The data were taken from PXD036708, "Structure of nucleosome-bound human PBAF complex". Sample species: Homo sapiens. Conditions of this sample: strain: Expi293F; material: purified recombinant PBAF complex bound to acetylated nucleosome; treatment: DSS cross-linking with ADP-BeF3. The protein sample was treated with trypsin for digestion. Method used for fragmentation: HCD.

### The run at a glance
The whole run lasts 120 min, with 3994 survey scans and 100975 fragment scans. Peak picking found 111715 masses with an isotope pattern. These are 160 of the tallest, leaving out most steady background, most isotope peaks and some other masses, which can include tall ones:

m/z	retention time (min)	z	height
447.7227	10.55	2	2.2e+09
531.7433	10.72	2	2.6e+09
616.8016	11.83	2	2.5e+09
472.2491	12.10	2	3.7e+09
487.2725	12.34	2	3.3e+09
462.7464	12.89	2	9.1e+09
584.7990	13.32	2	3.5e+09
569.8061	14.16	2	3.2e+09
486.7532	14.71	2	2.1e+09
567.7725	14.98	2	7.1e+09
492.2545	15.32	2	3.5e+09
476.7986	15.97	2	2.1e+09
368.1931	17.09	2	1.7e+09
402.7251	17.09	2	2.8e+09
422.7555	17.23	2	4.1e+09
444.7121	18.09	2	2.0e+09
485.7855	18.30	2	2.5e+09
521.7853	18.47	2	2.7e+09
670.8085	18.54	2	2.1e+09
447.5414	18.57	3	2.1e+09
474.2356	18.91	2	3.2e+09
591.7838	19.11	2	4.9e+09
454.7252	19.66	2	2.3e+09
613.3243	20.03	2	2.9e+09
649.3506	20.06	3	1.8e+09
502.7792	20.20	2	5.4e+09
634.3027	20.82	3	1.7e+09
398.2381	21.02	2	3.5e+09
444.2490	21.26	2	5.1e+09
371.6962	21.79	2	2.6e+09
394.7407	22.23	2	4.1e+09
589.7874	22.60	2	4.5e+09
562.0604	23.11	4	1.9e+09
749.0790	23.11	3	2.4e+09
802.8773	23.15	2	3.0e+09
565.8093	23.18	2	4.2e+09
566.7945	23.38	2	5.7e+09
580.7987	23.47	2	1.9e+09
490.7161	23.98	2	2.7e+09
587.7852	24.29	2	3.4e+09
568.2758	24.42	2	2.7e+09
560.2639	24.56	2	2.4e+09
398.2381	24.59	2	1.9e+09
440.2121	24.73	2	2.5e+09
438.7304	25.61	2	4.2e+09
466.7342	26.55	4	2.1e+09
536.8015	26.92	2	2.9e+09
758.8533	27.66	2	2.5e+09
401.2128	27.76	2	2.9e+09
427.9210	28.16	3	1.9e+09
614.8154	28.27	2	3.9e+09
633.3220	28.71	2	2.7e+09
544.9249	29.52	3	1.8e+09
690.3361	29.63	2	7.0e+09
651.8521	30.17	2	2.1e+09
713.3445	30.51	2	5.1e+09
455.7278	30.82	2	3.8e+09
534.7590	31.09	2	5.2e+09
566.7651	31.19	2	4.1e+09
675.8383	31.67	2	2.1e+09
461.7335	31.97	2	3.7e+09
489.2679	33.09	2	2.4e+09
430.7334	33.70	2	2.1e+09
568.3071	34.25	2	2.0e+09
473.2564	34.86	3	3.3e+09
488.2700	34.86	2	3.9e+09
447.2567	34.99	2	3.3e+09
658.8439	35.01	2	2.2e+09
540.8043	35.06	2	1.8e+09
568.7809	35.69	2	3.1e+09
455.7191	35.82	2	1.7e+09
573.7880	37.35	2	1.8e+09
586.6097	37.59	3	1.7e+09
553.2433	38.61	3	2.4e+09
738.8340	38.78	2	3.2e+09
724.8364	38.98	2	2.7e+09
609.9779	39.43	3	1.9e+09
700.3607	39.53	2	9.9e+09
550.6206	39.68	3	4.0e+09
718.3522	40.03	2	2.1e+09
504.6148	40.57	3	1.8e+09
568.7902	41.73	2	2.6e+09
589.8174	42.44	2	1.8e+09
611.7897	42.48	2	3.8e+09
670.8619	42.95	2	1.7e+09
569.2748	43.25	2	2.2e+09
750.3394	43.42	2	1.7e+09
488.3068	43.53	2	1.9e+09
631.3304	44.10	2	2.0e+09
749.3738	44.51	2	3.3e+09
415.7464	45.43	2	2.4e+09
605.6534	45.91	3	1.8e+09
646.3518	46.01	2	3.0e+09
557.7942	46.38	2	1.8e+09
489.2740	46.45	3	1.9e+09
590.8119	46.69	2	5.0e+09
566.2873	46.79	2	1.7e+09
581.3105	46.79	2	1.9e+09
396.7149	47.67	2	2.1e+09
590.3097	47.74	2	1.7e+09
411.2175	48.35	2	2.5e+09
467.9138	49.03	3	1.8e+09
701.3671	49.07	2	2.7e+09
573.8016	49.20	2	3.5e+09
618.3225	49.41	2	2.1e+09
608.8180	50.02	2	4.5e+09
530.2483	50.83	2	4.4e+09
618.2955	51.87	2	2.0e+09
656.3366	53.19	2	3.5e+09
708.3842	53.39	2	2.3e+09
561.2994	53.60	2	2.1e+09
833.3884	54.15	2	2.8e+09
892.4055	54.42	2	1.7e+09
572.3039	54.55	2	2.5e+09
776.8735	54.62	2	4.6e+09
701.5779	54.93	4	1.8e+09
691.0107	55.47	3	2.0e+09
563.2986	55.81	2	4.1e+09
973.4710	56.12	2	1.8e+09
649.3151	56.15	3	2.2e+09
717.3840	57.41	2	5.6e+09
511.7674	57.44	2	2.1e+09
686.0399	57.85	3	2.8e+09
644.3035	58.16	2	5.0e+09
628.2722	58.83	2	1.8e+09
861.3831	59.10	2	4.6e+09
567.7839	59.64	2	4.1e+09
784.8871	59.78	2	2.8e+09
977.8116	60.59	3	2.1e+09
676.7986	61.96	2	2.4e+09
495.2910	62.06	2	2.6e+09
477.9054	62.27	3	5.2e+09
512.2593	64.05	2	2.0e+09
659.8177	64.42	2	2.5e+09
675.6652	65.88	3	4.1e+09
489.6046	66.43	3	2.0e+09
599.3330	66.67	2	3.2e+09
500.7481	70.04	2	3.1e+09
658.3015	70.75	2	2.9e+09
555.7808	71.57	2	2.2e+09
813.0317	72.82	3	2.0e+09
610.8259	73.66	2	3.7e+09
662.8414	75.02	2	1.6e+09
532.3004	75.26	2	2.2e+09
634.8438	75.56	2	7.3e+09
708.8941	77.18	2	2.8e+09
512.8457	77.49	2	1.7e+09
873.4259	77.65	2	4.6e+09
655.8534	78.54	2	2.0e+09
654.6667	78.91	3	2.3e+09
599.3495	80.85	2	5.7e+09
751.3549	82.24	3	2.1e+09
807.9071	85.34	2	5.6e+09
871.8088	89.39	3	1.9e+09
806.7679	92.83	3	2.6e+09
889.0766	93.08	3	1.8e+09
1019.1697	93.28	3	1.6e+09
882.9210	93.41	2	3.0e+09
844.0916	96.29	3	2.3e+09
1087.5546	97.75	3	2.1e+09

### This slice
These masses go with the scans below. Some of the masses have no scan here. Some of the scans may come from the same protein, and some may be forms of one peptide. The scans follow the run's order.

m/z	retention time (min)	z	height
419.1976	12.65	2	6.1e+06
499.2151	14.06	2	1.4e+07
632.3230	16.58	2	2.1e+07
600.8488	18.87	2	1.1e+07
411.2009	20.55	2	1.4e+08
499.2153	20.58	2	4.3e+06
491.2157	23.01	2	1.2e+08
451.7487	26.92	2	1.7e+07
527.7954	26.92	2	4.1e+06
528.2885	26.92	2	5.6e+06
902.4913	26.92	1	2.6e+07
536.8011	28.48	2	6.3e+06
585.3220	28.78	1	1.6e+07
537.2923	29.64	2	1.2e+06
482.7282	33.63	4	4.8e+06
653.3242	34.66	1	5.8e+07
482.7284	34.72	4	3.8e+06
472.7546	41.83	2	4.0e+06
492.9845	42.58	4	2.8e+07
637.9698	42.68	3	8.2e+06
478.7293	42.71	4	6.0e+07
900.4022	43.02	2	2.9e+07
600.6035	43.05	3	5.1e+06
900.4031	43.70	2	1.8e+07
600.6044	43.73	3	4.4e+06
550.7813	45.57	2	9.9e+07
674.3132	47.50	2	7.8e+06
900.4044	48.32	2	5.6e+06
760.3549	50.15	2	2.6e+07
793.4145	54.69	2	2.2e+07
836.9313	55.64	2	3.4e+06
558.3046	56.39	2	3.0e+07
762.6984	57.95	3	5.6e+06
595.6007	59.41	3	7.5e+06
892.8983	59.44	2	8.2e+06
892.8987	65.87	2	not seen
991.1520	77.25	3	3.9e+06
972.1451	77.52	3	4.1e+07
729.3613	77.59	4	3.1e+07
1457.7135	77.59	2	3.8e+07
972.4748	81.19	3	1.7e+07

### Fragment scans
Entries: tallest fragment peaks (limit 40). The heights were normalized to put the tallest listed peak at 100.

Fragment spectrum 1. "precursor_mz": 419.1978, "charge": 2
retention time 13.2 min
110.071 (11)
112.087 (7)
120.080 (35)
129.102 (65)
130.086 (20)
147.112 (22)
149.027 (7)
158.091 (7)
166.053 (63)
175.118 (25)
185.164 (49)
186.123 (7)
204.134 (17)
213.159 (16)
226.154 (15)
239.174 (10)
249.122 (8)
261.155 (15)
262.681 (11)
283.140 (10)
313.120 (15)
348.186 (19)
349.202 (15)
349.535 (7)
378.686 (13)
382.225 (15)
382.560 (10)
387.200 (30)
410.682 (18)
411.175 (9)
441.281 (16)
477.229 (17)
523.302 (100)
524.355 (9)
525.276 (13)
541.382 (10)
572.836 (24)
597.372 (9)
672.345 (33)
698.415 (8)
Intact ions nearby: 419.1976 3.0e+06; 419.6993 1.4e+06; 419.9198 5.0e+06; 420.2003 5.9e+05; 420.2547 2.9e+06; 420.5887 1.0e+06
Suggested sequence: KPGQNFM(ox), high
From: AT-rich interactive domain-containing protein 2 (ARID2, Q68CP9)
Assigned peaks: 166.053 y1, 313.120 y2, 226.154 b2, 525.276 b5, 672.345 b6, 249.122 y2-CH4SO, 387.200 precursor-CH4SO++, 410.682 precursor-NH3++, 283.140 internal PGQ, 120.080 F immonium

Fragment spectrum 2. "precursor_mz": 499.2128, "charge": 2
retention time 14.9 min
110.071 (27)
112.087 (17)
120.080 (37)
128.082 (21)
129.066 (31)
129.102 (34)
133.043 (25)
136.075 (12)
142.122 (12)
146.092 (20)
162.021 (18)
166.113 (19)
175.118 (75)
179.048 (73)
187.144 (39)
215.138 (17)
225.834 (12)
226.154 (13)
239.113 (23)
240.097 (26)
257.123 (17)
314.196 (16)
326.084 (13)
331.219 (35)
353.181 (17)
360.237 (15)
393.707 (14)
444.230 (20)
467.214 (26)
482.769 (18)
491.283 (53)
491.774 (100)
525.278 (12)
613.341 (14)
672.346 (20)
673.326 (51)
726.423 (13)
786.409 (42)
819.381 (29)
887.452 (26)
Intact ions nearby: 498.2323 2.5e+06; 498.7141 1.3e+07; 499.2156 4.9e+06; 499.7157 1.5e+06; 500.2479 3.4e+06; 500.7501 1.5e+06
Against scan 1, the neutral mass is about 160.03 Da heavier. Shared peaks include that scan's b2, b5 and b6. Shifted by that mass: scan 1's y1 to 326.084 (y2 here).
Suggested sequence: KPGQNFM(ox)C(cam), very high
From: AT-rich interactive domain-containing protein 2 (ARID2, Q68CP9)
Assigned peaks: 179.048 y1, 326.084 y2, 226.154 b2, 525.278 b5, 672.346 b6, 819.381 b7, 467.214 precursor-CH4SO++, 120.080 F immonium, 133.043 C(cam) immonium

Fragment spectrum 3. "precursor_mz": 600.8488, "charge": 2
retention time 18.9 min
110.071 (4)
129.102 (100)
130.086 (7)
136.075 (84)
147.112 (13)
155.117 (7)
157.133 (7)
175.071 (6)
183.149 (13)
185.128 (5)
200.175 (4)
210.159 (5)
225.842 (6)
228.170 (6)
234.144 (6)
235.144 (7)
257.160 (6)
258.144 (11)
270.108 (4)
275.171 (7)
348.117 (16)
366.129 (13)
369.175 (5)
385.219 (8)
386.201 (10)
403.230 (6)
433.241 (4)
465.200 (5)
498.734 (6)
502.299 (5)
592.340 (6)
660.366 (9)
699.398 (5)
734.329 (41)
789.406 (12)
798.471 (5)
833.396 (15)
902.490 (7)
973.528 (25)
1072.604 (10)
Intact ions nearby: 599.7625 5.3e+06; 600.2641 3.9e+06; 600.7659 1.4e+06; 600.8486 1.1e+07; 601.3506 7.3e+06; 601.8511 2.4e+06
Suggested sequence: KVAIESAVQQK, very high
From: AT-rich interactive domain-containing protein 2 (ARID2, Q68CP9)
Assigned peaks: 147.112 y1, 275.171 y2, 403.230 y3, 502.299 y4, 660.366 y6, 789.406 y7, 902.490 y8, 973.528 y9, 1072.604 y10, 228.170 b2, 699.398 b7, 798.471 b8, 129.102 y1-H2O, 130.086 y1-NH3, 257.160 y2-H2O, 258.144 y2-NH3, 385.219 y3-H2O, 386.201 y3-NH3, 210.159 b2-H2O, 200.175 a2, 592.340 precursor-NH3++

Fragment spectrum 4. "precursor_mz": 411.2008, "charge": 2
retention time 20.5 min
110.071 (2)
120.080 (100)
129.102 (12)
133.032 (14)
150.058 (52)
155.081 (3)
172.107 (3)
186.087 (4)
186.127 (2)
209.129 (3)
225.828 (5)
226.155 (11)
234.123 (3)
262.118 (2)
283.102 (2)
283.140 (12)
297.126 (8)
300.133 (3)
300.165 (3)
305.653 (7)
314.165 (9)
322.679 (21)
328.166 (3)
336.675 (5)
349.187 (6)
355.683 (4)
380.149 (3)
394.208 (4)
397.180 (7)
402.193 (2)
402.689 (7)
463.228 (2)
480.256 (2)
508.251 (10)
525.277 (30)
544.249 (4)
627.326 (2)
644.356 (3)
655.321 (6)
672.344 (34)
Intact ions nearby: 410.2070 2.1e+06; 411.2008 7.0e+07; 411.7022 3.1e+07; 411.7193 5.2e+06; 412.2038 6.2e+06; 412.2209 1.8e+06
Against scan 1, this peptide measures about 15.99 Da lighter. The peaks in common include that scan's b2, b5 and b6. Moved by the same mass: scan 1's y1 to 150.058, y2 to 297.126.
Suggested sequence: KPGQNFM, moderate
From: AT-rich interactive domain-containing protein 2 (ARID2, Q68CP9), if the peptide is right
Assigned peaks: 150.058 y1, 297.126 y2, 226.155 b2, 525.277 b5, 672.344 b6, 336.675 b6++, 209.129 b2-NH3, 394.208 b4-NH3, 508.251 b5-NH3, 655.321 b6-NH3, 328.166 b6-NH3++, 402.193 precursor-H2O++, 402.689 precursor-NH3++, 155.081 internal PG, 186.087 internal GQ, 234.123 internal NF-CO, 262.118 internal NF, 283.140 internal PGQ, 397.180 internal PGQN, 544.249 internal PGQNF, 120.080 F immonium

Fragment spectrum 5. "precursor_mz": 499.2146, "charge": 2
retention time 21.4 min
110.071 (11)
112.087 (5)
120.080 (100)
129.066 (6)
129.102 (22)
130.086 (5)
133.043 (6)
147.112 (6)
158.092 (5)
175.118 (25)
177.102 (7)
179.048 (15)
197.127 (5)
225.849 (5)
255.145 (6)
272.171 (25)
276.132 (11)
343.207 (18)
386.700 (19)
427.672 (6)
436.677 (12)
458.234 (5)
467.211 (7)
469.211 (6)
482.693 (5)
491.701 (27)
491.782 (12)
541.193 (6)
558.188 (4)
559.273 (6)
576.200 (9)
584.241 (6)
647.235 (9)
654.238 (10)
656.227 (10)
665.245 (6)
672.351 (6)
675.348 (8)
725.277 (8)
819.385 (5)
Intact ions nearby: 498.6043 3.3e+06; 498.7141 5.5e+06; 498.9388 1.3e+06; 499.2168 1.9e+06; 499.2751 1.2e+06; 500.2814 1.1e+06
Suggested sequence: KPGQNFM(ox)C(cam), very low
From: AT-rich interactive domain-containing protein 2 (ARID2, Q68CP9), if the peptide is right
Assigned peaks: 179.048 y1, 672.351 b6, 819.385 b7, 120.080 F immonium, 133.043 C(cam) immonium

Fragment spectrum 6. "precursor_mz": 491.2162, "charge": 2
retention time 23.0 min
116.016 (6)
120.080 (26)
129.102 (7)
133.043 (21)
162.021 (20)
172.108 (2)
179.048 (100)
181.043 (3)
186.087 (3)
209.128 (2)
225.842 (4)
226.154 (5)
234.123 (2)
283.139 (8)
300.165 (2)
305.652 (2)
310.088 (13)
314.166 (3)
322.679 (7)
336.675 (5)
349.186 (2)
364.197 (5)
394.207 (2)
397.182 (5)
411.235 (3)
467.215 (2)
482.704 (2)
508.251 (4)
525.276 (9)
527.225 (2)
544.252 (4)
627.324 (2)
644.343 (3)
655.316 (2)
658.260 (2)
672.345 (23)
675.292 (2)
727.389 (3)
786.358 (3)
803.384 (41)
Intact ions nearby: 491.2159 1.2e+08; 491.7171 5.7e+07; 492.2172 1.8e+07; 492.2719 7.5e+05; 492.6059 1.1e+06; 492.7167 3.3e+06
Relative to scan 2, the neutral mass is about 15.99 Da lighter. The peaks in common include scan 2's b2, b5, b6 and y1. Moved by the same mass: that scan's b7 to 803.384, y2 to 310.088.
Suggested sequence: KPGQNFMC(cam), very high
From: AT-rich interactive domain-containing protein 2 (ARID2, Q68CP9)
Assigned peaks: 179.048 y1, 310.088 y2, 226.154 b2, 411.235 b4, 525.276 b5, 672.345 b6, 336.675 b6++, 803.384 b7, 209.128 b2-NH3, 394.207 b4-NH3, 508.251 b5-NH3, 655.316 b6-NH3, 786.358 b7-NH3, 482.704 precursor-NH3++, 186.087 internal GQ, 283.139 internal PGQ, 397.182 internal PGQN, 544.252 internal PGQNF, 675.292 internal PGQNFM, 120.080 F immonium, 133.043 C(cam) immonium

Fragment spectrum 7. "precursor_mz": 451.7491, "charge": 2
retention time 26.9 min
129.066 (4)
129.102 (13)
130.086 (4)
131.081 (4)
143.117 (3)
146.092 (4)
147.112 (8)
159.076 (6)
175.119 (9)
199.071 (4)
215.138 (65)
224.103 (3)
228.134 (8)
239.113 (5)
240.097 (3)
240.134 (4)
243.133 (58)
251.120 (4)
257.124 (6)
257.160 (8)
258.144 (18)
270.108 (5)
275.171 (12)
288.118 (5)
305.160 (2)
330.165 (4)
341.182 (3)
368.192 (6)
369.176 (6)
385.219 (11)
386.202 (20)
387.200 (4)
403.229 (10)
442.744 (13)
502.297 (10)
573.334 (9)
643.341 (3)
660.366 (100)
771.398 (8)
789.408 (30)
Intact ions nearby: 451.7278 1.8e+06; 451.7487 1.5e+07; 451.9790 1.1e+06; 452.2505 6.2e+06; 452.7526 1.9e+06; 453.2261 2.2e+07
Compared with scan 3, this peptide measures about 298.20 Da lighter. Recurring here: that scan's y1, y2, y3, y4, y6 and y7.
Suggested sequence: IESAVQQK, very high
From: AT-rich interactive domain-containing protein 2 (ARID2, Q68CP9)
Assigned peaks: 147.112 y1, 275.171 y2, 403.229 y3, 502.297 y4, 573.334 y5, 660.366 y6, 789.408 y7, 243.133 b2, 330.165 b3, 129.102 y1-H2O, 130.086 y1-NH3, 257.160 y2-H2O, 258.144 y2-NH3, 385.219 y3-H2O, 386.202 y3-NH3, 643.341 y6-NH3, 771.398 y7-H2O, 215.138 a2, 442.744 precursor-H2O++, 131.081 internal SA-CO, 159.076 internal SA, 228.134 internal VQ, 257.124 internal QQ, 270.108 internal ESA-H2O, 288.118 internal ESA

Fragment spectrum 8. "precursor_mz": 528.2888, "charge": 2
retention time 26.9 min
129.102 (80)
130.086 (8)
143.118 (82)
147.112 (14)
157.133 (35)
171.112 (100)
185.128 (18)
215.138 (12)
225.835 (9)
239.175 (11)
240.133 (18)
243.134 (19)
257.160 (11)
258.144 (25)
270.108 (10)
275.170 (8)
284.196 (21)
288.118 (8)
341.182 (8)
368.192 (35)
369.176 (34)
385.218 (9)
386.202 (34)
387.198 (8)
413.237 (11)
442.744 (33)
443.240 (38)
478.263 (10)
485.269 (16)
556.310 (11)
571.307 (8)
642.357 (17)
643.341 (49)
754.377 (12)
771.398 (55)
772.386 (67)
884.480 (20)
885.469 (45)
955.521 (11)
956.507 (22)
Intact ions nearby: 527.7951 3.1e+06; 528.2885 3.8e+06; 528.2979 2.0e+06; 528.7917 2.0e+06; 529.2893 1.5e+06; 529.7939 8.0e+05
Against scan 7, this peptide measures about 153.08 Da heavier. The two peak together, so the shorter may have broken off the longer in the ion source. Shared peaks include that scan's y1 and y2. Moved by the same mass: that scan's y3 to 556.310 (y5 here).
Suggested sequence: VAIESAVQ(-nh3)QK, moderate; alternatively VAIESAVQQ(-nh3)K, very low
The fragments leave the site open.
From: AT-rich interactive domain-containing protein 2 (ARID2, Q68CP9), if the peptide is right
Assigned peaks (top candidate): 147.112 y1, 275.170 y2, 386.202 y3, 485.269 y4, 556.310 y5, 643.341 y6, 772.386 y7, 885.469 y8, 443.240 y8++, 956.507 y9, 171.112 b2, 284.196 b3, 413.237 b4, 571.307 b6, 129.102 y1-H2O, 130.086 y1-NH3, 257.160 y2-H2O, 258.144 y2-NH3, 368.192 y3-H2O, 369.176 y3-NH3, 754.377 y7-H2O, 143.118 a2, 157.133 internal AI-CO, 185.128 internal AI, 215.138 internal IE-CO, 243.134 internal IE, 270.108 internal ESA-H2O, 288.118 internal ESA

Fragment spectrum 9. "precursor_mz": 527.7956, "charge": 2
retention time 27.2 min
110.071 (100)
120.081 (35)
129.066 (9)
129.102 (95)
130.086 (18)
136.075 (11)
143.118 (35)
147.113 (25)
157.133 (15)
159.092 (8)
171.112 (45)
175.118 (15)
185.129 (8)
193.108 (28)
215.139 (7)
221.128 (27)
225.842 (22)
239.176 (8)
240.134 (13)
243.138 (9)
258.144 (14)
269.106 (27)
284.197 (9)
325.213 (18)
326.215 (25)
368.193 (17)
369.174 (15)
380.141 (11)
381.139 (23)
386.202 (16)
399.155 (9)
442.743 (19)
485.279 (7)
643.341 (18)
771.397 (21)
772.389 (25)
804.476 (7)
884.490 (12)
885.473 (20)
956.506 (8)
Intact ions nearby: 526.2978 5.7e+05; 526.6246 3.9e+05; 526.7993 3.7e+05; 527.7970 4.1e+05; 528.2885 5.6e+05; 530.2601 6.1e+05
Suggested sequence: VAIES(-h2o)AVQQK, very low; alternatively VAIE(-h2o)SAVQQK, very low
The fragments leave the site open.
From: AT-rich interactive domain-containing protein 2 (ARID2, Q68CP9), if the peptide is right
Assigned peaks (top candidate): 147.113 y1, 771.397 y7, 386.202 y7++, 884.490 y8, 442.743 y8++, 171.112 b2, 284.197 b3, 129.102 y1-H2O, 130.086 y1-NH3, 258.144 y2-NH3, 143.118 a2, 240.134 internal S(-h2o)AV, 368.193 internal S(-h2o)AVQ, 369.174 internal ES(-h2o)AV

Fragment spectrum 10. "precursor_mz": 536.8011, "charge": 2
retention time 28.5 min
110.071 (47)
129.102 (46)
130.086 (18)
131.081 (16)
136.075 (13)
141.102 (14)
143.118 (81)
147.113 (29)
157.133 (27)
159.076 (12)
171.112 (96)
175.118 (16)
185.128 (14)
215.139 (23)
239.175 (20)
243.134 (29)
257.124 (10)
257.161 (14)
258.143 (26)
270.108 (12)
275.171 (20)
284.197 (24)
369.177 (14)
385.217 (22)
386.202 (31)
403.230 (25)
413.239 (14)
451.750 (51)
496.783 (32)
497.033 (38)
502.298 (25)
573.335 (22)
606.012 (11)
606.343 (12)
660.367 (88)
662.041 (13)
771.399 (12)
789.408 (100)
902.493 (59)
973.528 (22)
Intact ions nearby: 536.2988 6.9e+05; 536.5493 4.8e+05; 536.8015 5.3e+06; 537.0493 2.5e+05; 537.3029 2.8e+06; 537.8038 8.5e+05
Relative to scan 3, this peptide measures about 128.10 Da lighter. Shared peaks include scan 3's y1, y2, y3, y4, y6, y7, y8 and y9.
Suggested sequence: VAIESAVQQK, very high
From: AT-rich interactive domain-containing protein 2 (ARID2, Q68CP9)
Assigned peaks: 147.113 y1, 275.171 y2, 403.230 y3, 502.298 y4, 573.335 y5, 660.367 y6, 789.408 y7, 902.493 y8, 451.750 y8++, 973.528 y9, 171.112 b2, 284.197 b3, 413.239 b4, 129.102 y1-H2O, 130.086 y1-NH3, 257.161 y2-H2O, 258.143 y2-NH3, 385.217 y3-H2O, 386.202 y3-NH3, 771.399 y7-H2O, 143.118 a2, 131.081 internal SA-CO, 157.133 internal AI-CO, 159.076 internal SA, 185.128 internal AI, 215.139 internal IE-CO, 243.134 internal IE, 257.124 internal QQ

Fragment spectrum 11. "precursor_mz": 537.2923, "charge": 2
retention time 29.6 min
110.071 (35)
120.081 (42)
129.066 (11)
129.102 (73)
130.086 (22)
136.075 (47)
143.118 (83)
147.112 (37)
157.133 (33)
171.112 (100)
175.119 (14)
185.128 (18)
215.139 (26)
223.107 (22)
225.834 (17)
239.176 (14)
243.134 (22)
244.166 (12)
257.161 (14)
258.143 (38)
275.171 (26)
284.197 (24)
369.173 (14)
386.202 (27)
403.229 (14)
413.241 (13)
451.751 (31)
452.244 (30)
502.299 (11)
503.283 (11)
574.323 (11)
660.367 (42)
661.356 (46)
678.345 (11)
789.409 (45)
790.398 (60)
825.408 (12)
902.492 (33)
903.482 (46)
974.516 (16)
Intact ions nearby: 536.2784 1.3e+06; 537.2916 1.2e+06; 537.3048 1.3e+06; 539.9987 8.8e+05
Suggested sequence: VAIESAVQ(deam)QK, low
From: AT-rich interactive domain-containing protein 2 (ARID2, Q68CP9), if the peptide is right
Assigned peaks: 147.112 y1, 275.171 y2, 503.283 y4, 574.323 y5, 661.356 y6, 790.398 y7, 903.482 y8, 452.244 y8++, 974.516 y9, 171.112 b2, 284.197 b3, 413.241 b4, 129.102 y1-H2O, 130.086 y1-NH3, 257.161 y2-H2O, 258.143 y2-NH3, 386.202 y3-H2O, 143.118 a2, 157.133 internal AI-CO, 185.128 internal AI, 215.139 internal IE-CO, 243.134 internal IE

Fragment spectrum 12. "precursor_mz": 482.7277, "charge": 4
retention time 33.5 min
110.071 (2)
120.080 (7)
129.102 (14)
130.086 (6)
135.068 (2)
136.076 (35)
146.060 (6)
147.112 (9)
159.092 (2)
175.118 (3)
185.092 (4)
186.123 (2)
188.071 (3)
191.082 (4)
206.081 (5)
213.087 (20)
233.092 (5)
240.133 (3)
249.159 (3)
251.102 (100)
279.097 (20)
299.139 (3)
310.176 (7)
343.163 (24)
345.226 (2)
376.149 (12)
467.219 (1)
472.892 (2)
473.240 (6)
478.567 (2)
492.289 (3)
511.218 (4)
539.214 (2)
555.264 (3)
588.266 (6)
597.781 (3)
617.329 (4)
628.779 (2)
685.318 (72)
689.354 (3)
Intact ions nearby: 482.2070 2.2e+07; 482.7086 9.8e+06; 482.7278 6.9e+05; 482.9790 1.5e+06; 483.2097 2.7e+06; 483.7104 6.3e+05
Suggested sequence: KPGQNFM(ox)C(cam)LWQSC(cam)KK, low
From: AT-rich interactive domain-containing protein 2 (ARID2, Q68CP9), if the peptide is right
Assigned peaks: 147.112 y1, 555.264 y8++, 628.779 y9++, 129.102 y1-H2O, 130.086 y1-NH3, 120.080 F immonium, 159.092 W immonium

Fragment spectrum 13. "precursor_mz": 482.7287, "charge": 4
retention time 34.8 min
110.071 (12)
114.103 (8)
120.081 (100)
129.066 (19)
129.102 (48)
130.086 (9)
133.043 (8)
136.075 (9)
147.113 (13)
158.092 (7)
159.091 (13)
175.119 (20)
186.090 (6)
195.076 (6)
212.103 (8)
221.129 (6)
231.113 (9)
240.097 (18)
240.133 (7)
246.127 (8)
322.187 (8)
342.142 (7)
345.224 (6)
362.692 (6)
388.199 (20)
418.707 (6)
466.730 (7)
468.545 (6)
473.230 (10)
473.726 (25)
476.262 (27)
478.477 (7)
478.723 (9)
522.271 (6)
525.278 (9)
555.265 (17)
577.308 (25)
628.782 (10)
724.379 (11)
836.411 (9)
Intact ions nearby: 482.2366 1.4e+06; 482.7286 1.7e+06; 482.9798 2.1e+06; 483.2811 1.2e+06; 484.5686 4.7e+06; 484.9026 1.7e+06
Suggested sequence: KPGQNFM(ox)C(cam)LWQSC(cam)KK, high
From: AT-rich interactive domain-containing protein 2 (ARID2, Q68CP9)
Assigned peaks: 147.113 y1, 522.271 y4, 836.411 y6, 418.707 y6++, 555.265 y8++, 628.782 y9++, 468.545 y10+++, 525.278 b5, 129.102 y1-H2O, 130.086 y1-NH3, 466.730 precursor-CH4SO++++, 478.477 precursor-NH3++++, 120.081 F immonium, 133.043 C(cam) immonium, 159.091 W immonium

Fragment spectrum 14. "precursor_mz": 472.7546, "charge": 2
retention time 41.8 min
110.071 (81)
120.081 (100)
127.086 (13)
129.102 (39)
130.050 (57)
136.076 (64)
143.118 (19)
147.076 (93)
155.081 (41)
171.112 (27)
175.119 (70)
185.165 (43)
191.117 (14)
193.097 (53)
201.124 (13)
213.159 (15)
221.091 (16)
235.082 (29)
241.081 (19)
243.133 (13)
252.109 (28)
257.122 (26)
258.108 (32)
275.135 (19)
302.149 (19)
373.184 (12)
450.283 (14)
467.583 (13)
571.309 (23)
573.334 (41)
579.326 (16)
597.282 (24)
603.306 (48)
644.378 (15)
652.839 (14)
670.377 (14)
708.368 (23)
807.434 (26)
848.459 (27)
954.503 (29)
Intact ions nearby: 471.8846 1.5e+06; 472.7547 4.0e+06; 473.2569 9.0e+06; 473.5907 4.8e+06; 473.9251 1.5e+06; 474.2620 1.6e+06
Compared with scan 10, the neutral mass is about 128.09 Da lighter. Shared peaks include that scan's b2. Moved by the same mass: that scan's y2 to 147.076 (y1 here), y3 to 275.135 (y2 here).
Suggested sequence: VAIESAVQQ, very high
From: AT-rich interactive domain-containing protein 2 (ARID2, Q68CP9)
Assigned peaks: 147.076 y1, 275.135 y2, 171.112 b2, 571.309 b6, 670.377 b7, 130.050 y1-NH3, 258.108 y2-NH3, 143.118 a2

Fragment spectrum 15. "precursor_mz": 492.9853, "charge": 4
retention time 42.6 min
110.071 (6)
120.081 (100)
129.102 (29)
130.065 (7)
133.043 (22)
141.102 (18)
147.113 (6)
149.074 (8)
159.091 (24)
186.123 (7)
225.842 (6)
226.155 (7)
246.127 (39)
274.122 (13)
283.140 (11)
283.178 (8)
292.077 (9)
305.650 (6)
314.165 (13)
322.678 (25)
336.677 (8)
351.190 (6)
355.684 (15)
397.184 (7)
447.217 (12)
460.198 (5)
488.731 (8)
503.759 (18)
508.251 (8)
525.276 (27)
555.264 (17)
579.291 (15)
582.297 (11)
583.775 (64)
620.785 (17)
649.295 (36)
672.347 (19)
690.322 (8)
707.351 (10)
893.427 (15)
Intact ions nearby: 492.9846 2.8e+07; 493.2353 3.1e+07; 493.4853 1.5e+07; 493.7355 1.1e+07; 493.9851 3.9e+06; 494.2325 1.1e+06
Compared with scan 13, this peptide measures about 41.03 Da heavier. The peaks in common include that scan's b5 and y1. Moved by the same mass, divided by the ion's charge: that scan's y9++ to 649.295.
Suggested sequence: KPGQNFMC(cam)LWQSC(cam)K(cam)K, moderate
From: AT-rich interactive domain-containing protein 2 (ARID2, Q68CP9), if the peptide is right
Assigned peaks: 147.113 y1, 579.291 y4, 707.351 y5, 893.427 y6, 447.217 y6++, 503.759 y7++, 583.775 y8++, 649.295 y9++, 226.155 b2, 283.178 b3, 525.276 b5, 672.347 b6, 336.677 b6++, 129.102 y1-H2O, 690.322 y5-NH3, 508.251 b5-NH3, 488.731 precursor-NH3++++, 246.127 internal C(cam)L-CO, 274.122 internal C(cam)L, 283.140 internal PGQ, 292.077 internal MC(cam), 397.184 internal PGQN, 460.198 internal C(cam)LW, 120.081 F immonium, 133.043 C(cam) immonium, 159.091 W immonium

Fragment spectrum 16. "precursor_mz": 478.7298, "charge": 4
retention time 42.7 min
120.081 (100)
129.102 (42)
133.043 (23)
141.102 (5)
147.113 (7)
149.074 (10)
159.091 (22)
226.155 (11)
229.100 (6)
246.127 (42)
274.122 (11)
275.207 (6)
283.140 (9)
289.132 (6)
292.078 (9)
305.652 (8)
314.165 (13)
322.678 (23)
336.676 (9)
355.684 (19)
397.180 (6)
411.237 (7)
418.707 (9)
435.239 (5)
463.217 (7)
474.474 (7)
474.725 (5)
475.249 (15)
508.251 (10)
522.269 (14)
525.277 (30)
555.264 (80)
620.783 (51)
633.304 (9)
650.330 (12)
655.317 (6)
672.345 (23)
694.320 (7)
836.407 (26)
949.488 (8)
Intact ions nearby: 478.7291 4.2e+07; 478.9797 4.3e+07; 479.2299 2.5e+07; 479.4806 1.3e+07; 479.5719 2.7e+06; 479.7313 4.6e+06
Against scan 13, this peptide measures about 16.00 Da lighter. Recurring here: that scan's b5, y1, y4, y6, y6++ and y8++. Shifted by that mass, divided by the ion's charge: scan 13's y9++ to 620.783, y10+++ to 463.217.
Suggested sequence: KPGQNFMC(cam)LWQSC(cam)KK, very high
From: AT-rich interactive domain-containing protein 2 (ARID2, Q68CP9)
Assigned peaks: 147.113 y1, 275.207 y2, 435.239 y3, 522.269 y4, 650.330 y5, 836.407 y6, 418.707 y6++, 949.488 y7, 475.249 y7++, 555.264 y8++, 620.783 y9++, 694.320 y10++, 463.217 y10+++, 226.155 b2, 411.237 b4, 525.277 b5, 672.345 b6, 336.676 b6++, 129.102 y1-H2O, 633.304 y5-NH3, 508.251 b5-NH3, 655.317 b6-NH3, 474.474 precursor-NH3++++, 246.127 internal C(cam)L-CO, 274.122 internal C(cam)L, 283.140 internal PGQ, 289.132 internal C(cam)K, 292.078 internal MC(cam), 397.180 internal PGQN, 120.081 F immonium, 133.043 C(cam) immonium, 159.091 W immonium, 474.725 precursor-NH3++++ iso1

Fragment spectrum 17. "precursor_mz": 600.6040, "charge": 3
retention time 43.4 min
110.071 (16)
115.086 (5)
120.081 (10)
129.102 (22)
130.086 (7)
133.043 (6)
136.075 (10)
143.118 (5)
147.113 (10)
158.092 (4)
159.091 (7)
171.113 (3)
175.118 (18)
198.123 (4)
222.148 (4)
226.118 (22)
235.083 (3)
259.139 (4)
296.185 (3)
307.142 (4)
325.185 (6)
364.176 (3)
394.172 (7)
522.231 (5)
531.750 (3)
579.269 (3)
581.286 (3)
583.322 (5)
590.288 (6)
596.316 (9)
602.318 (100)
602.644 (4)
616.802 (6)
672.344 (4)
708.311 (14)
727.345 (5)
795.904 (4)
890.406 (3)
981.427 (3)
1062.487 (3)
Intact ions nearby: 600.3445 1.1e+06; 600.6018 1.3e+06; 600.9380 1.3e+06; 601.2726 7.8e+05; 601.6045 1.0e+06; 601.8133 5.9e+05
Compared with scan 13, the neutral mass is about 128.10 Da lighter. The peaks in common include that scan's y1. Shifted by that mass: that scan's y4 to 394.172 (y3 here), y6 to 708.311 (y5 here).
Suggested sequence: KPGQNFM(ox)C(cam)LWQSC(cam)K, very high
From: AT-rich interactive domain-containing protein 2 (ARID2, Q68CP9)
Assigned peaks: 147.113 y1, 307.142 y2, 394.172 y3, 522.231 y4, 708.311 y5, 981.427 y7, 672.344 b6, 129.102 y1-H2O, 130.086 y1-NH3, 579.269 precursor-CH4SO+++, 120.081 F immonium, 133.043 C(cam) immonium, 159.091 W immonium

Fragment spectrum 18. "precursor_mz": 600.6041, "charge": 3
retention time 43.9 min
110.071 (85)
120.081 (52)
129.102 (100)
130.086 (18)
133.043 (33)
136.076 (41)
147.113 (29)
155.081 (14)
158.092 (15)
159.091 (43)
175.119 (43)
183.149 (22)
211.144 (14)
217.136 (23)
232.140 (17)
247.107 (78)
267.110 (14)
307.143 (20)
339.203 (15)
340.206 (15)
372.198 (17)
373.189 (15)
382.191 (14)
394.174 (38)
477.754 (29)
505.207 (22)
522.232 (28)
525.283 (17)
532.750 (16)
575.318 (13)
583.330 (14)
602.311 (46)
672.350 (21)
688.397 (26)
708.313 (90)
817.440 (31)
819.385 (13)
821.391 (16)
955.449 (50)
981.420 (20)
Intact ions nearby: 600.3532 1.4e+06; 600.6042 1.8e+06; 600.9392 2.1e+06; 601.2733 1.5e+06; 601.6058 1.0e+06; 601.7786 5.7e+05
The same precursor as scan 17. Shared peaks include scan 17's b6, y1, y2, y3, y4, y5 and y7.
Suggested sequence: KPGQNFM(ox)C(cam)LWQSC(cam)K, very high
From: AT-rich interactive domain-containing protein 2 (ARID2, Q68CP9)
Assigned peaks: 147.113 y1, 307.143 y2, 394.174 y3, 522.232 y4, 708.313 y5, 821.391 y6, 981.420 y7, 525.283 b5, 672.350 b6, 819.385 b7, 129.102 y1-H2O, 130.086 y1-NH3, 505.207 y4-NH3, 120.081 F immonium, 133.043 C(cam) immonium, 159.091 W immonium

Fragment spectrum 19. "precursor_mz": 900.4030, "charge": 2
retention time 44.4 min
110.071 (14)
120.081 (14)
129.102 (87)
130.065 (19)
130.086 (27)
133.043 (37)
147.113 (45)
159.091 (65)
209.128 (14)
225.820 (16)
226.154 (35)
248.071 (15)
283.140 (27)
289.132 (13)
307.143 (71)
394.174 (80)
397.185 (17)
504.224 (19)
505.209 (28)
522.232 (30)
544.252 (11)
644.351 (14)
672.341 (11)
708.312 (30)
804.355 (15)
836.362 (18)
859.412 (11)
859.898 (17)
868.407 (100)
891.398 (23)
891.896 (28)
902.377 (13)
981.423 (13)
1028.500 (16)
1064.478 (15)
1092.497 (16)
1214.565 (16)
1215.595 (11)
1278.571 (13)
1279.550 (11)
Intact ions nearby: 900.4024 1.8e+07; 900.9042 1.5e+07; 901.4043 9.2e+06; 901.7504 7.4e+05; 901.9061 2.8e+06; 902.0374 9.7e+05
Same neutral mass as scan 18, at another charge. Recurring here: scan 18's b6, y1, y2, y3, y4, y5 and y7.
Suggested sequence: KPGQNFM(ox)C(cam)LWQSC(cam)K, very high
From: AT-rich interactive domain-containing protein 2 (ARID2, Q68CP9)
Assigned peaks: 147.113 y1, 307.143 y2, 394.174 y3, 522.232 y4, 708.312 y5, 981.423 y7, 836.362 y13++, 226.154 b2, 672.341 b6, 1092.497 b9, 1278.571 b10, 129.102 y1-H2O, 130.086 y1-NH3, 289.132 y2-H2O, 504.224 y4-H2O, 505.209 y4-NH3, 804.355 y13-CH4SO++, 209.128 b2-NH3, 1028.500 b9-CH4SO, 644.351 a6, 868.407 precursor-CH4SO++, 891.398 precursor-H2O++, 891.896 precursor-NH3++, 248.071 internal SC(cam), 283.140 internal PGQ, 397.185 internal PGQN, 544.252 internal PGQNF, 120.081 F immonium, 133.043 C(cam) immonium, 159.091 W immonium

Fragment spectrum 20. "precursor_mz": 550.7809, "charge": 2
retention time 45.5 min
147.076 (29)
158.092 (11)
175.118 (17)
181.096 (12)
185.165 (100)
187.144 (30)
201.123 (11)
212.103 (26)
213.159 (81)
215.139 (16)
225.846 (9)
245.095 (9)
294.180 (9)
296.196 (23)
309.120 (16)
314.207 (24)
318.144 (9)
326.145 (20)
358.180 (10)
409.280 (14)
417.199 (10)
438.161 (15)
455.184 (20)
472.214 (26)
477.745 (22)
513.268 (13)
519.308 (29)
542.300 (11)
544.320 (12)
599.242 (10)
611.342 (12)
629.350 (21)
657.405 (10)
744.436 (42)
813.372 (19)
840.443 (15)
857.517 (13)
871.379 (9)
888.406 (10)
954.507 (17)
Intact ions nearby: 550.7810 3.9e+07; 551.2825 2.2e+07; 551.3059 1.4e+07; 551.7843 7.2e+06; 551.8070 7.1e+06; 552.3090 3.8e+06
Suggested sequence: IVTISDPNNAG, very high
From: AT-rich interactive domain-containing protein 2 (ARID2, Q68CP9)
Assigned peaks: 147.076 y2, 472.214 y5, 888.406 y9, 213.159 b2, 314.207 b3, 629.350 b6, 840.443 b8, 455.184 y5-NH3, 871.379 y9-NH3, 296.196 b3-H2O, 409.280 b4-H2O, 611.342 b6-H2O, 185.165 a2, 187.144 internal TI-CO, 201.123 internal VT, 212.103 internal PN, 215.139 internal TI, 326.145 internal PNN, 417.199 internal TISD

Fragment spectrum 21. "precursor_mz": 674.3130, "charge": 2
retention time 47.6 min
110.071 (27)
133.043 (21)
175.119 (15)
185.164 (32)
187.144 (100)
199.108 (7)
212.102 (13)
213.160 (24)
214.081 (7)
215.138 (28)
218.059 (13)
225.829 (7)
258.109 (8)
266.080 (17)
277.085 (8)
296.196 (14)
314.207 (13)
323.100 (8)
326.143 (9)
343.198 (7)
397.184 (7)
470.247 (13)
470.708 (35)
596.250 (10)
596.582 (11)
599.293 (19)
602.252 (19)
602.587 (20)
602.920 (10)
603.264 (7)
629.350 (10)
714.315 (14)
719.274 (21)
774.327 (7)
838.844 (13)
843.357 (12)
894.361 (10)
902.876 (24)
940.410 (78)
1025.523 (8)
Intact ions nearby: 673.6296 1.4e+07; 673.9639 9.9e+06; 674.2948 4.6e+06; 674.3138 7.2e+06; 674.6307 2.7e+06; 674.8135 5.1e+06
Relative to scan 20, this peptide measures about 247.06 Da heavier. The peaks in common include scan 20's b2, b3 and b6. Shifted by that mass: that scan's y5 to 719.274 (y7 here).
Suggested sequence: IVTISDPNNAGC(cam)S, high
From: AT-rich interactive domain-containing protein 2 (ARID2, Q68CP9)
Assigned peaks: 266.080 y2, 323.100 y3, 719.274 y7, 213.160 b2, 314.207 b3, 629.350 b6, 1025.523 b10, 296.196 b3-H2O, 185.164 a2, 326.143 internal PNN, 397.184 internal PNNA, 133.043 C(cam) immonium

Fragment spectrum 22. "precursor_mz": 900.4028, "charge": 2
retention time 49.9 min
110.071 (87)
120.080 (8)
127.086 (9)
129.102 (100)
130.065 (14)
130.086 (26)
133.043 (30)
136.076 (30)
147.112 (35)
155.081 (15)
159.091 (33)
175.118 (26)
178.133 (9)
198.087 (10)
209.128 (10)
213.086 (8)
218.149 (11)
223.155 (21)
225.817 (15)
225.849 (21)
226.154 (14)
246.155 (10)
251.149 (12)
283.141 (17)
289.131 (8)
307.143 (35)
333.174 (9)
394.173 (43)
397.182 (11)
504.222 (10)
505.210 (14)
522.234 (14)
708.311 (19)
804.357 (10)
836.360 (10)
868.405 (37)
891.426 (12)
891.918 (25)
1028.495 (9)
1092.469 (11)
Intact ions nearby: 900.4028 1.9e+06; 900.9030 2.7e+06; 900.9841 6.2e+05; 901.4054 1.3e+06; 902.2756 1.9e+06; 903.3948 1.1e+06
Same precursor as scan 19, but 5 min later. Recurring here: scan 19's b2, y1, y2, y3, y4, y5 and y13++.
Suggested sequence: KPGQNFM(ox)C(cam)LWQSC(cam)K, very high
From: AT-rich interactive domain-containing protein 2 (ARID2, Q68CP9)
Assigned peaks: 147.112 y1, 307.143 y2, 394.173 y3, 522.234 y4, 708.311 y5, 836.360 y13++, 226.154 b2, 129.102 y1-H2O, 130.086 y1-NH3, 289.131 y2-H2O, 504.222 y4-H2O, 505.210 y4-NH3, 804.357 y13-CH4SO++, 209.128 b2-NH3, 1028.495 b9-CH4SO, 868.405 precursor-CH4SO++, 283.141 internal PGQ, 397.182 internal PGQN, 120.080 F immonium, 133.043 C(cam) immonium, 159.091 W immonium

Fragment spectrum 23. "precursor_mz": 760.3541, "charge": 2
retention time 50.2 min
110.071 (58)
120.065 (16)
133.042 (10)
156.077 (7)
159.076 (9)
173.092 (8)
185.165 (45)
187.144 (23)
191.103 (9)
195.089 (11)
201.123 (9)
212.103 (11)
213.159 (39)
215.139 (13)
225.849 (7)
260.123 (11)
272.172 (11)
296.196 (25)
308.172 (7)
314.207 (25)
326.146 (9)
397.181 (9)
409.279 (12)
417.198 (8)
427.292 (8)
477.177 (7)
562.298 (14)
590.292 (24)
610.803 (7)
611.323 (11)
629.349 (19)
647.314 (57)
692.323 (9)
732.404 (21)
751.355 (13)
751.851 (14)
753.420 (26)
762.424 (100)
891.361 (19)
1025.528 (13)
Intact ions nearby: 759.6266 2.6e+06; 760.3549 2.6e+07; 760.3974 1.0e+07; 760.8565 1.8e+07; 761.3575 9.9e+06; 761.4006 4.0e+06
Relative to scan 21, this peptide measures about 172.08 Da heavier. The peaks in common include that scan's b2, b3, b6 and b10. Shifted by that mass: scan 21's y7 to 891.361 (y9 here).
Suggested sequence: IVTISDPNNAGC(cam)SAT, very high
From: AT-rich interactive domain-containing protein 2 (ARID2, Q68CP9)
Assigned peaks: 120.065 y1, 191.103 y2, 891.361 y9, 213.159 b2, 314.207 b3, 427.292 b4, 629.349 b6, 1025.528 b10, 173.092 y2-H2O, 260.123 y3-H2O, 477.177 y5-H2O, 296.196 b3-H2O, 409.279 b4-H2O, 185.165 a2, 751.355 precursor-H2O++, 326.146 internal PNN, 397.181 internal PNNA, 417.198 internal TISD, 133.042 C(cam) immonium, 751.851 precursor-H2O++ iso1

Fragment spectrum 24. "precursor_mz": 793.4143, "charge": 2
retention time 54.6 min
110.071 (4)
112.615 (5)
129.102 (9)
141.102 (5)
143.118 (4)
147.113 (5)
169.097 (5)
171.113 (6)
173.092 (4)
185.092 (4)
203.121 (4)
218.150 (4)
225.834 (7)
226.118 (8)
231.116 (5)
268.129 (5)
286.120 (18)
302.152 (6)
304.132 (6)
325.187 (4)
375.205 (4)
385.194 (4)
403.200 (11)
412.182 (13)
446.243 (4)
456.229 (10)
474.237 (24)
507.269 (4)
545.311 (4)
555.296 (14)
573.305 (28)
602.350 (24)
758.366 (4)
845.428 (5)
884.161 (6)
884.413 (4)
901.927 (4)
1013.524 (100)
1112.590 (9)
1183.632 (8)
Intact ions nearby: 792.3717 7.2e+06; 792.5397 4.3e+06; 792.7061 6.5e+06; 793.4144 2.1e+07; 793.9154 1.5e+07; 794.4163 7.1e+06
Suggested sequence: ATMVAVPAGADPSTVAK, very high
From: AT-rich interactive domain-containing protein 2 (ARID2, Q68CP9)
Assigned peaks: 147.113 y1, 218.150 y2, 602.350 y6, 845.428 y9, 1013.524 y11, 507.269 y11++, 1112.590 y12, 1183.632 y13, 173.092 b2, 304.132 b3, 403.200 b4, 474.237 b5, 573.305 b6, 129.102 y1-H2O, 286.120 b3-H2O, 385.194 b4-H2O, 456.229 b5-H2O, 555.296 b6-H2O, 375.205 a4, 446.243 a5, 545.311 a6, 141.102 internal PA-CO, 143.118 internal VA-CO, 169.097 internal PA, 171.113 internal VA, 185.092 internal PS, 203.121 internal MV-CO, 226.118 internal PAG, 231.116 internal MV, 302.152 internal MVA, 325.187 internal VPAG, 412.182 internal PAGAD

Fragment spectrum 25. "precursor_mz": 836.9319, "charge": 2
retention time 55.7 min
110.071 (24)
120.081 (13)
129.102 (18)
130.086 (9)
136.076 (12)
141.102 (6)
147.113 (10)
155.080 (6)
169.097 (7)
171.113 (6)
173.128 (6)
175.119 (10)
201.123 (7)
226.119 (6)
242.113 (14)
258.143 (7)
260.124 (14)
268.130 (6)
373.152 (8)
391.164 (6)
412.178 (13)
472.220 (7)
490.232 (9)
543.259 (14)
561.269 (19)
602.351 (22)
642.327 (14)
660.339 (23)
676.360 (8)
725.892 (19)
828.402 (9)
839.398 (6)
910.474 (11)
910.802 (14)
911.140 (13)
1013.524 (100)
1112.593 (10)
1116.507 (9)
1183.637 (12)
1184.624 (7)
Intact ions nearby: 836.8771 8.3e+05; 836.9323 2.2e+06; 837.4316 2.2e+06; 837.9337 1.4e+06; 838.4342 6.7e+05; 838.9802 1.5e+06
Relative to scan 24, this peptide measures about 87.04 Da heavier. The peaks in common include scan 24's y1, y6, y11, y12 and y13. Shifted by that mass: scan 24's b2 to 260.124 (b3 here), b3 to 391.164 (b4 here), b4 to 490.232 (b5 here), b5 to 561.269 (b6 here), b6 to 660.339 (b7 here).
Suggested sequence: SATMVAVPAGADPSTVAK, high
From: AT-rich interactive domain-containing protein 2 (ARID2, Q68CP9)
Assigned peaks: 147.113 y1, 602.351 y6, 1013.524 y11, 1112.593 y12, 1183.637 y13, 260.124 b3, 391.164 b4, 490.232 b5, 561.269 b6, 660.339 b7, 129.102 y1-H2O, 130.086 y1-NH3, 201.123 y2-NH3, 828.402 y9-NH3, 242.113 b3-H2O, 373.152 b4-H2O, 472.220 b5-H2O, 543.259 b6-H2O, 642.327 b7-H2O, 141.102 internal PA-CO, 169.097 internal PA, 171.113 internal VA, 226.119 internal PAG

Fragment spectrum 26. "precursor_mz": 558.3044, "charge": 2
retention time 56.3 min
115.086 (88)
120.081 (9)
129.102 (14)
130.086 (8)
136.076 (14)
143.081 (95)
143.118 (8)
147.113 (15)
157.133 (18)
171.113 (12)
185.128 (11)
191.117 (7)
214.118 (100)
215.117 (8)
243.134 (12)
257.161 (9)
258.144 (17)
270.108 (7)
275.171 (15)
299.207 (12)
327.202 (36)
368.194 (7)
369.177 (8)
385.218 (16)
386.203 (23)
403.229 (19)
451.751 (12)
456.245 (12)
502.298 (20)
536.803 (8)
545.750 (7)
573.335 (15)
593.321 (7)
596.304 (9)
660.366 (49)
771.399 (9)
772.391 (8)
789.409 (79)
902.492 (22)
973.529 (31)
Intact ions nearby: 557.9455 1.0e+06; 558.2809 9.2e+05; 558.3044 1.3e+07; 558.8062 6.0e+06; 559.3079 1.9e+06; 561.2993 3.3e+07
Against scan 10, this peptide measures about 43.01 Da heavier. Shared peaks include scan 10's y3, y4, y5, y6, y7, y8, y8++ and y9. Moved by the same mass: that scan's b2 to 214.118, b3 to 327.202, b4 to 456.245.
Suggested sequence: (carb)-VAIESAVQQK, high
From: AT-rich interactive domain-containing protein 2 (ARID2, Q68CP9)
Assigned peaks: 147.113 y1, 275.171 y2, 403.229 y3, 502.298 y4, 573.335 y5, 660.366 y6, 789.409 y7, 902.492 y8, 451.751 y8++, 973.529 y9, 143.081 b1, 214.118 b2, 327.202 b3, 456.245 b4, 129.102 y1-H2O, 130.086 y1-NH3, 257.161 y2-H2O, 258.144 y2-NH3, 385.218 y3-H2O, 386.203 y3-NH3, 771.399 y7-H2O, 596.304 b6-H2O, 115.086 a1, 299.207 a3, 143.118 internal AV-CO, 157.133 internal AI-CO, 171.113 internal AV, 185.128 internal AI, 243.134 internal IE

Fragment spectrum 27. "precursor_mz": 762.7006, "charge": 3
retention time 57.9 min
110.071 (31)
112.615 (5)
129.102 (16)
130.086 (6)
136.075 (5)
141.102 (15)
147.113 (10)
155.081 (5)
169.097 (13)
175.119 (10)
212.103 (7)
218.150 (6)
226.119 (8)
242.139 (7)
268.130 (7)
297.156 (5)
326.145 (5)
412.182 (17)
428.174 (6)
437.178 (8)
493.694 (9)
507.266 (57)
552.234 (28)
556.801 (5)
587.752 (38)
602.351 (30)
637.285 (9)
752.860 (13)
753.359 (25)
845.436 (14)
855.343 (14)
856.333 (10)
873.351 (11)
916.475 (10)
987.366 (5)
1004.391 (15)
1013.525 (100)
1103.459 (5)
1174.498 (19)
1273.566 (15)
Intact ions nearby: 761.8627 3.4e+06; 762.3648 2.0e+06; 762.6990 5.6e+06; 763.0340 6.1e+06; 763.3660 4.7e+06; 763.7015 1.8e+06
Against scan 25, this peptide measures about 613.23 Da heavier. The peaks in common include that scan's y1, y6 and y11. Shifted by that mass: scan 25's b3 to 873.351 (b9 here), b4 to 1004.391 (b10 here), b5 to 1103.459 (b11 here), b6 to 1174.498 (b12 here), b7 to 1273.566 (b13 here).
Suggested sequence: PNNAGC(cam)SATMVAVPAGADPSTVAK, very high
From: AT-rich interactive domain-containing protein 2 (ARID2, Q68CP9)
Assigned peaks: 147.113 y1, 218.150 y2, 602.351 y6, 845.436 y9, 916.475 y10, 1013.525 y11, 507.266 y11++, 556.801 y12++, 212.103 b2, 326.145 b3, 873.351 b9, 1004.391 b10, 1103.459 b11, 1174.498 b12, 1273.566 b13, 129.102 y1-H2O, 130.086 y1-NH3, 437.178 b5-NH3, 855.343 b9-H2O, 856.333 b9-NH3, 987.366 b10-NH3, 141.102 internal PA-CO, 169.097 internal PA, 226.119 internal PAG, 297.156 internal PAGA, 412.182 internal PAGAD

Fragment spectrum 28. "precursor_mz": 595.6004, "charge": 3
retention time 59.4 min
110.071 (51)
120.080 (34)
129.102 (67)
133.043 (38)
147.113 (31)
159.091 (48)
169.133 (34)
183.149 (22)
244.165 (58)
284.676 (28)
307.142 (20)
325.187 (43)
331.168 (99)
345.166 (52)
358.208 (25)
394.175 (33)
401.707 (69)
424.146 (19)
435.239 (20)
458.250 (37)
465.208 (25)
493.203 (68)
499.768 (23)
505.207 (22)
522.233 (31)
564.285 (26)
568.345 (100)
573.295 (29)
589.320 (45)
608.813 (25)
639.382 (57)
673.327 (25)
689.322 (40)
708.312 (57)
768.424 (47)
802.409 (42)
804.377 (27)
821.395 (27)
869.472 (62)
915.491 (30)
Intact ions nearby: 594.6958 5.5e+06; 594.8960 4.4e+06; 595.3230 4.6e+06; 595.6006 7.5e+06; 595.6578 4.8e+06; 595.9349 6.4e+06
Compared with scan 17, this peptide measures about 15.01 Da lighter. The peaks in common include scan 17's y1, y2, y3, y4 and y5.
Suggested sequence: KPGQN(deam)FMC(cam)LWQSC(cam)K, high; alternatively KPGQ(deam)NFMC(cam)LWQSC(cam)K, very low
The fragments leave the site open.
From: AT-rich interactive domain-containing protein 2 (ARID2, Q68CP9)
Assigned peaks (top candidate): 147.113 y1, 307.142 y2, 394.175 y3, 522.233 y4, 708.312 y5, 821.395 y6, 673.327 b6, 804.377 b7, 129.102 y1-H2O, 505.207 y4-NH3, 120.080 F immonium, 133.043 C(cam) immonium, 159.091 W immonium

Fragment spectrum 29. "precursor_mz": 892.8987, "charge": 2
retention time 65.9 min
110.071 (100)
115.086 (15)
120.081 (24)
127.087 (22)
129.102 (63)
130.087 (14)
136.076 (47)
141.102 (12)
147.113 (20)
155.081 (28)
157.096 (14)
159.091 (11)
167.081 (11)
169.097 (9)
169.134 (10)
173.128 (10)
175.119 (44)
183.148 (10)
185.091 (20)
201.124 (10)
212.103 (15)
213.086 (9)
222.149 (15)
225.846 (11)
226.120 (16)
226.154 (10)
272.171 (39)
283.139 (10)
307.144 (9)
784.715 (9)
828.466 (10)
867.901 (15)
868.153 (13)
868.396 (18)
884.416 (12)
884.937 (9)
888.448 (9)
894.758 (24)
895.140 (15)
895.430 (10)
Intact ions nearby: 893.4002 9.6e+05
Suggested sequence: KPGQN(deam)FMC(cam)LWQSC(cam)K, very low; alternatively KPGQNFMC(cam)LWQ(deam)SC(cam)K, very low; alternatively KPGQ(deam)NFMC(cam)LWQSC(cam)K, very low
The fragments leave the site open.
From: AT-rich interactive domain-containing protein 2 (ARID2, Q68CP9), if the peptide is right
Assigned peaks (top candidate): 147.113 y1, 307.144 y2, 226.154 b2, 129.102 y1-H2O, 130.087 y1-NH3, 120.081 F immonium, 159.091 W immonium

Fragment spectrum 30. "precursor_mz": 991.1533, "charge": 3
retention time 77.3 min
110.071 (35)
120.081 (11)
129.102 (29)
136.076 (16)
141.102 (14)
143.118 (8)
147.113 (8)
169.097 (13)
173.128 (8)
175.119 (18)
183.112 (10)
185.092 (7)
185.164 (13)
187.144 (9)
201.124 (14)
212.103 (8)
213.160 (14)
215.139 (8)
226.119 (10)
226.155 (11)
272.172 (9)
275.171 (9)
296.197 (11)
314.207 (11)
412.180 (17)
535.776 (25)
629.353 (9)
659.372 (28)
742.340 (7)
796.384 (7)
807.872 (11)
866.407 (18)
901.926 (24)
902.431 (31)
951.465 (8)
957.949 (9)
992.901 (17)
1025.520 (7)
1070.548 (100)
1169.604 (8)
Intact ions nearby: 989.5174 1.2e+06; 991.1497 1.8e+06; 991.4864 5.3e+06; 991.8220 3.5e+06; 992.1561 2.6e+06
Suggested sequence: unknown

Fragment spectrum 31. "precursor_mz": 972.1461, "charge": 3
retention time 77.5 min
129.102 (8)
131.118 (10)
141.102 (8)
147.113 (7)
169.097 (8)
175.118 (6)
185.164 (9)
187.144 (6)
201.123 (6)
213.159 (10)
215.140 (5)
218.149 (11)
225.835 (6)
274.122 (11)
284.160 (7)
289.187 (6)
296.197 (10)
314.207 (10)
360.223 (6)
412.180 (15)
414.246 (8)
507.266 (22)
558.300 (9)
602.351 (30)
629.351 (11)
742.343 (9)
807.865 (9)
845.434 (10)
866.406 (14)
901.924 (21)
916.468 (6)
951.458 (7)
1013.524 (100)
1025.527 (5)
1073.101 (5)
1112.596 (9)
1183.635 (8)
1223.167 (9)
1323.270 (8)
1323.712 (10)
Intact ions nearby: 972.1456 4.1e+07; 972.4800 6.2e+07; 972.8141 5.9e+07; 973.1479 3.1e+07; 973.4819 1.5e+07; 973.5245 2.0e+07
Against scan 27, the neutral mass is about 628.34 Da heavier. Shared peaks include scan 27's y1, y2, y6, y9, y10, y11 and y11++.
Suggested sequence: IVTISDPNNAGC(cam)SATMVAVPAGADPSTVAK, high
From: AT-rich interactive domain-containing protein 2 (ARID2, Q68CP9)
Assigned peaks: 147.113 y1, 218.149 y2, 602.351 y6, 845.434 y9, 916.468 y10, 1013.524 y11, 507.266 y11++, 1112.596 y12, 1183.635 y13, 213.159 b2, 314.207 b3, 629.351 b6, 1025.527 b10, 129.102 y1-H2O, 201.123 y2-NH3, 296.197 b3-H2O, 185.164 a2, 141.102 internal PA-CO, 169.097 internal PA, 187.144 internal TI-CO, 215.140 internal TI, 412.180 internal PAGAD

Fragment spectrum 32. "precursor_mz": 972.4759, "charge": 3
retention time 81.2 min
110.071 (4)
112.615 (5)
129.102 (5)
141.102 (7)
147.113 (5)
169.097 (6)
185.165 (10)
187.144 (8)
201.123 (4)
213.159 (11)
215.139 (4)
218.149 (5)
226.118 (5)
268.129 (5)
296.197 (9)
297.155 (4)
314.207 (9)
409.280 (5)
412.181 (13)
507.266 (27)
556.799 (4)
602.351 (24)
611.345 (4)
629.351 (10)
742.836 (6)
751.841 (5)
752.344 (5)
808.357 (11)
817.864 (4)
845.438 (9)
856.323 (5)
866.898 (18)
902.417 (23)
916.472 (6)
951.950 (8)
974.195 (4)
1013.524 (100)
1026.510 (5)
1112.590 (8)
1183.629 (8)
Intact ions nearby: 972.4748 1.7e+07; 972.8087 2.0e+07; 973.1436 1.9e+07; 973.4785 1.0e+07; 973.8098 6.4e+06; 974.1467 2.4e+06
Suggested sequence: IVTISDPN(deam)NAGC(cam)SATMVAVPAGADPSTVAK, low; alternatively IVTISDPNN(deam)AGC(cam)SATMVAVPAGADPSTVAK, low
The fragments leave the site open.
From: AT-rich interactive domain-containing protein 2 (ARID2, Q68CP9)
Assigned peaks (top candidate): 147.113 y1, 218.149 y2, 602.351 y6, 845.438 y9, 916.472 y10, 1013.524 y11, 507.266 y11++, 1112.590 y12, 556.799 y12++, 1183.629 y13, 213.159 b2, 314.207 b3, 629.351 b6, 1026.510 b10, 129.102 y1-H2O, 201.123 y2-NH3, 296.197 b3-H2O, 409.280 b4-H2O, 611.345 b6-H2O, 185.165 a2, 141.102 internal PA-CO, 169.097 internal PA, 187.144 internal TI-CO, 215.139 internal TI, 226.118 internal PAG, 297.155 internal PAGA, 412.181 internal PAGAD

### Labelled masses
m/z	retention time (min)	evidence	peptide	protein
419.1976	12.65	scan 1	KPGQNFM(ox)	ARID2
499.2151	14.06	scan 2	KPGQNFM(ox)C(cam)	ARID2
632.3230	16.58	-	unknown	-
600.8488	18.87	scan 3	KVAIESAVQQK	ARID2
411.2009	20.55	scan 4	KPGQNFM (uncertain)	ARID2, if the peptide is right
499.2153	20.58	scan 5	KPGQNFM(ox)C(cam) (only a guess)	ARID2, if the peptide is right
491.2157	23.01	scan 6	KPGQNFMC(cam)	ARID2
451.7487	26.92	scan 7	IESAVQQK	ARID2
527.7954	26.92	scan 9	VAIES(-h2o)AVQQK (only a guess)	ARID2, if the peptide is right
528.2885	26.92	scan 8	VAIESAVQ(-nh3)QK (uncertain)	ARID2, if the peptide is right
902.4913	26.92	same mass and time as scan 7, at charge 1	IESAVQQK	ARID2
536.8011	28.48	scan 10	VAIESAVQQK	ARID2
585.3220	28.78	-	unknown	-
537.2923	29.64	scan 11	VAIESAVQ(deam)QK (only a guess)	ARID2, if the peptide is right
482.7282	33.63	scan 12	KPGQNFM(ox)C(cam)LWQSC(cam)KK (uncertain)	ARID2, if the peptide is right
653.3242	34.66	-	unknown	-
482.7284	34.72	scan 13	KPGQNFM(ox)C(cam)LWQSC(cam)KK	ARID2
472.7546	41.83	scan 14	VAIESAVQQ	ARID2
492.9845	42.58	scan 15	KPGQNFMC(cam)LWQSC(cam)K(cam)K (uncertain)	ARID2, if the peptide is right
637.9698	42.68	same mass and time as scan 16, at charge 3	KPGQNFMC(cam)LWQSC(cam)KK	ARID2
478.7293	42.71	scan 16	KPGQNFMC(cam)LWQSC(cam)KK	ARID2
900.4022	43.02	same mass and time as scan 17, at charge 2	KPGQNFM(ox)C(cam)LWQSC(cam)K	ARID2
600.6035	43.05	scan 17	KPGQNFM(ox)C(cam)LWQSC(cam)K	ARID2
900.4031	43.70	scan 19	KPGQNFM(ox)C(cam)LWQSC(cam)K	ARID2
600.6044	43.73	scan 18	KPGQNFM(ox)C(cam)LWQSC(cam)K	ARID2
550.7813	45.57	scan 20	IVTISDPNNAG	ARID2
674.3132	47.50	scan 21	IVTISDPNNAGC(cam)S	ARID2
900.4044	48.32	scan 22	KPGQNFM(ox)C(cam)LWQSC(cam)K	ARID2
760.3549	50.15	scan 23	IVTISDPNNAGC(cam)SAT	ARID2
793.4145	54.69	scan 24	ATMVAVPAGADPSTVAK	ARID2
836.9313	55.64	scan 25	SATMVAVPAGADPSTVAK	ARID2
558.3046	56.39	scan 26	(carb)-VAIESAVQQK	ARID2
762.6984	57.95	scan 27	PNNAGC(cam)SATMVAVPAGADPSTVAK	ARID2
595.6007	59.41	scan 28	KPGQN(deam)FMC(cam)LWQSC(cam)K (site uncertain)	ARID2
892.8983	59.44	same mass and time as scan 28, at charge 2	KPGQN(deam)FMC(cam)LWQSC(cam)K (site uncertain)	ARID2
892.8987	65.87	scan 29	KPGQN(deam)FMC(cam)LWQSC(cam)K (only a guess)	ARID2, if the peptide is right
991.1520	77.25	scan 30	unknown	-
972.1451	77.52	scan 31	IVTISDPNNAGC(cam)SATMVAVPAGADPSTVAK	ARID2
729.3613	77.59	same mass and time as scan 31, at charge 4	IVTISDPNNAGC(cam)SATMVAVPAGADPSTVAK	ARID2
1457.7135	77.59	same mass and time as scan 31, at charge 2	IVTISDPNNAGC(cam)SATMVAVPAGADPSTVAK	ARID2
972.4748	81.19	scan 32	IVTISDPN(deam)NAGC(cam)SATMVAVPAGADPSTVAK (site uncertain)	ARID2

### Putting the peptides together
- Scans 1, 2, 3, 6, 7, 10, 13, 14, 16, 17, 18, 19, 20, 21, 22, 23, 24, 25, 26, 27, 28, 31 and 32: 15 peptides of AT-rich interactive domain-containing protein 2 (ARID2, Q68CP9). These scans cover residues 1538-1577 and 1627-1641 of its 1835 residues. Scans 4, 5, 8, 9, 11, 12, 15 and 29 may belong here too.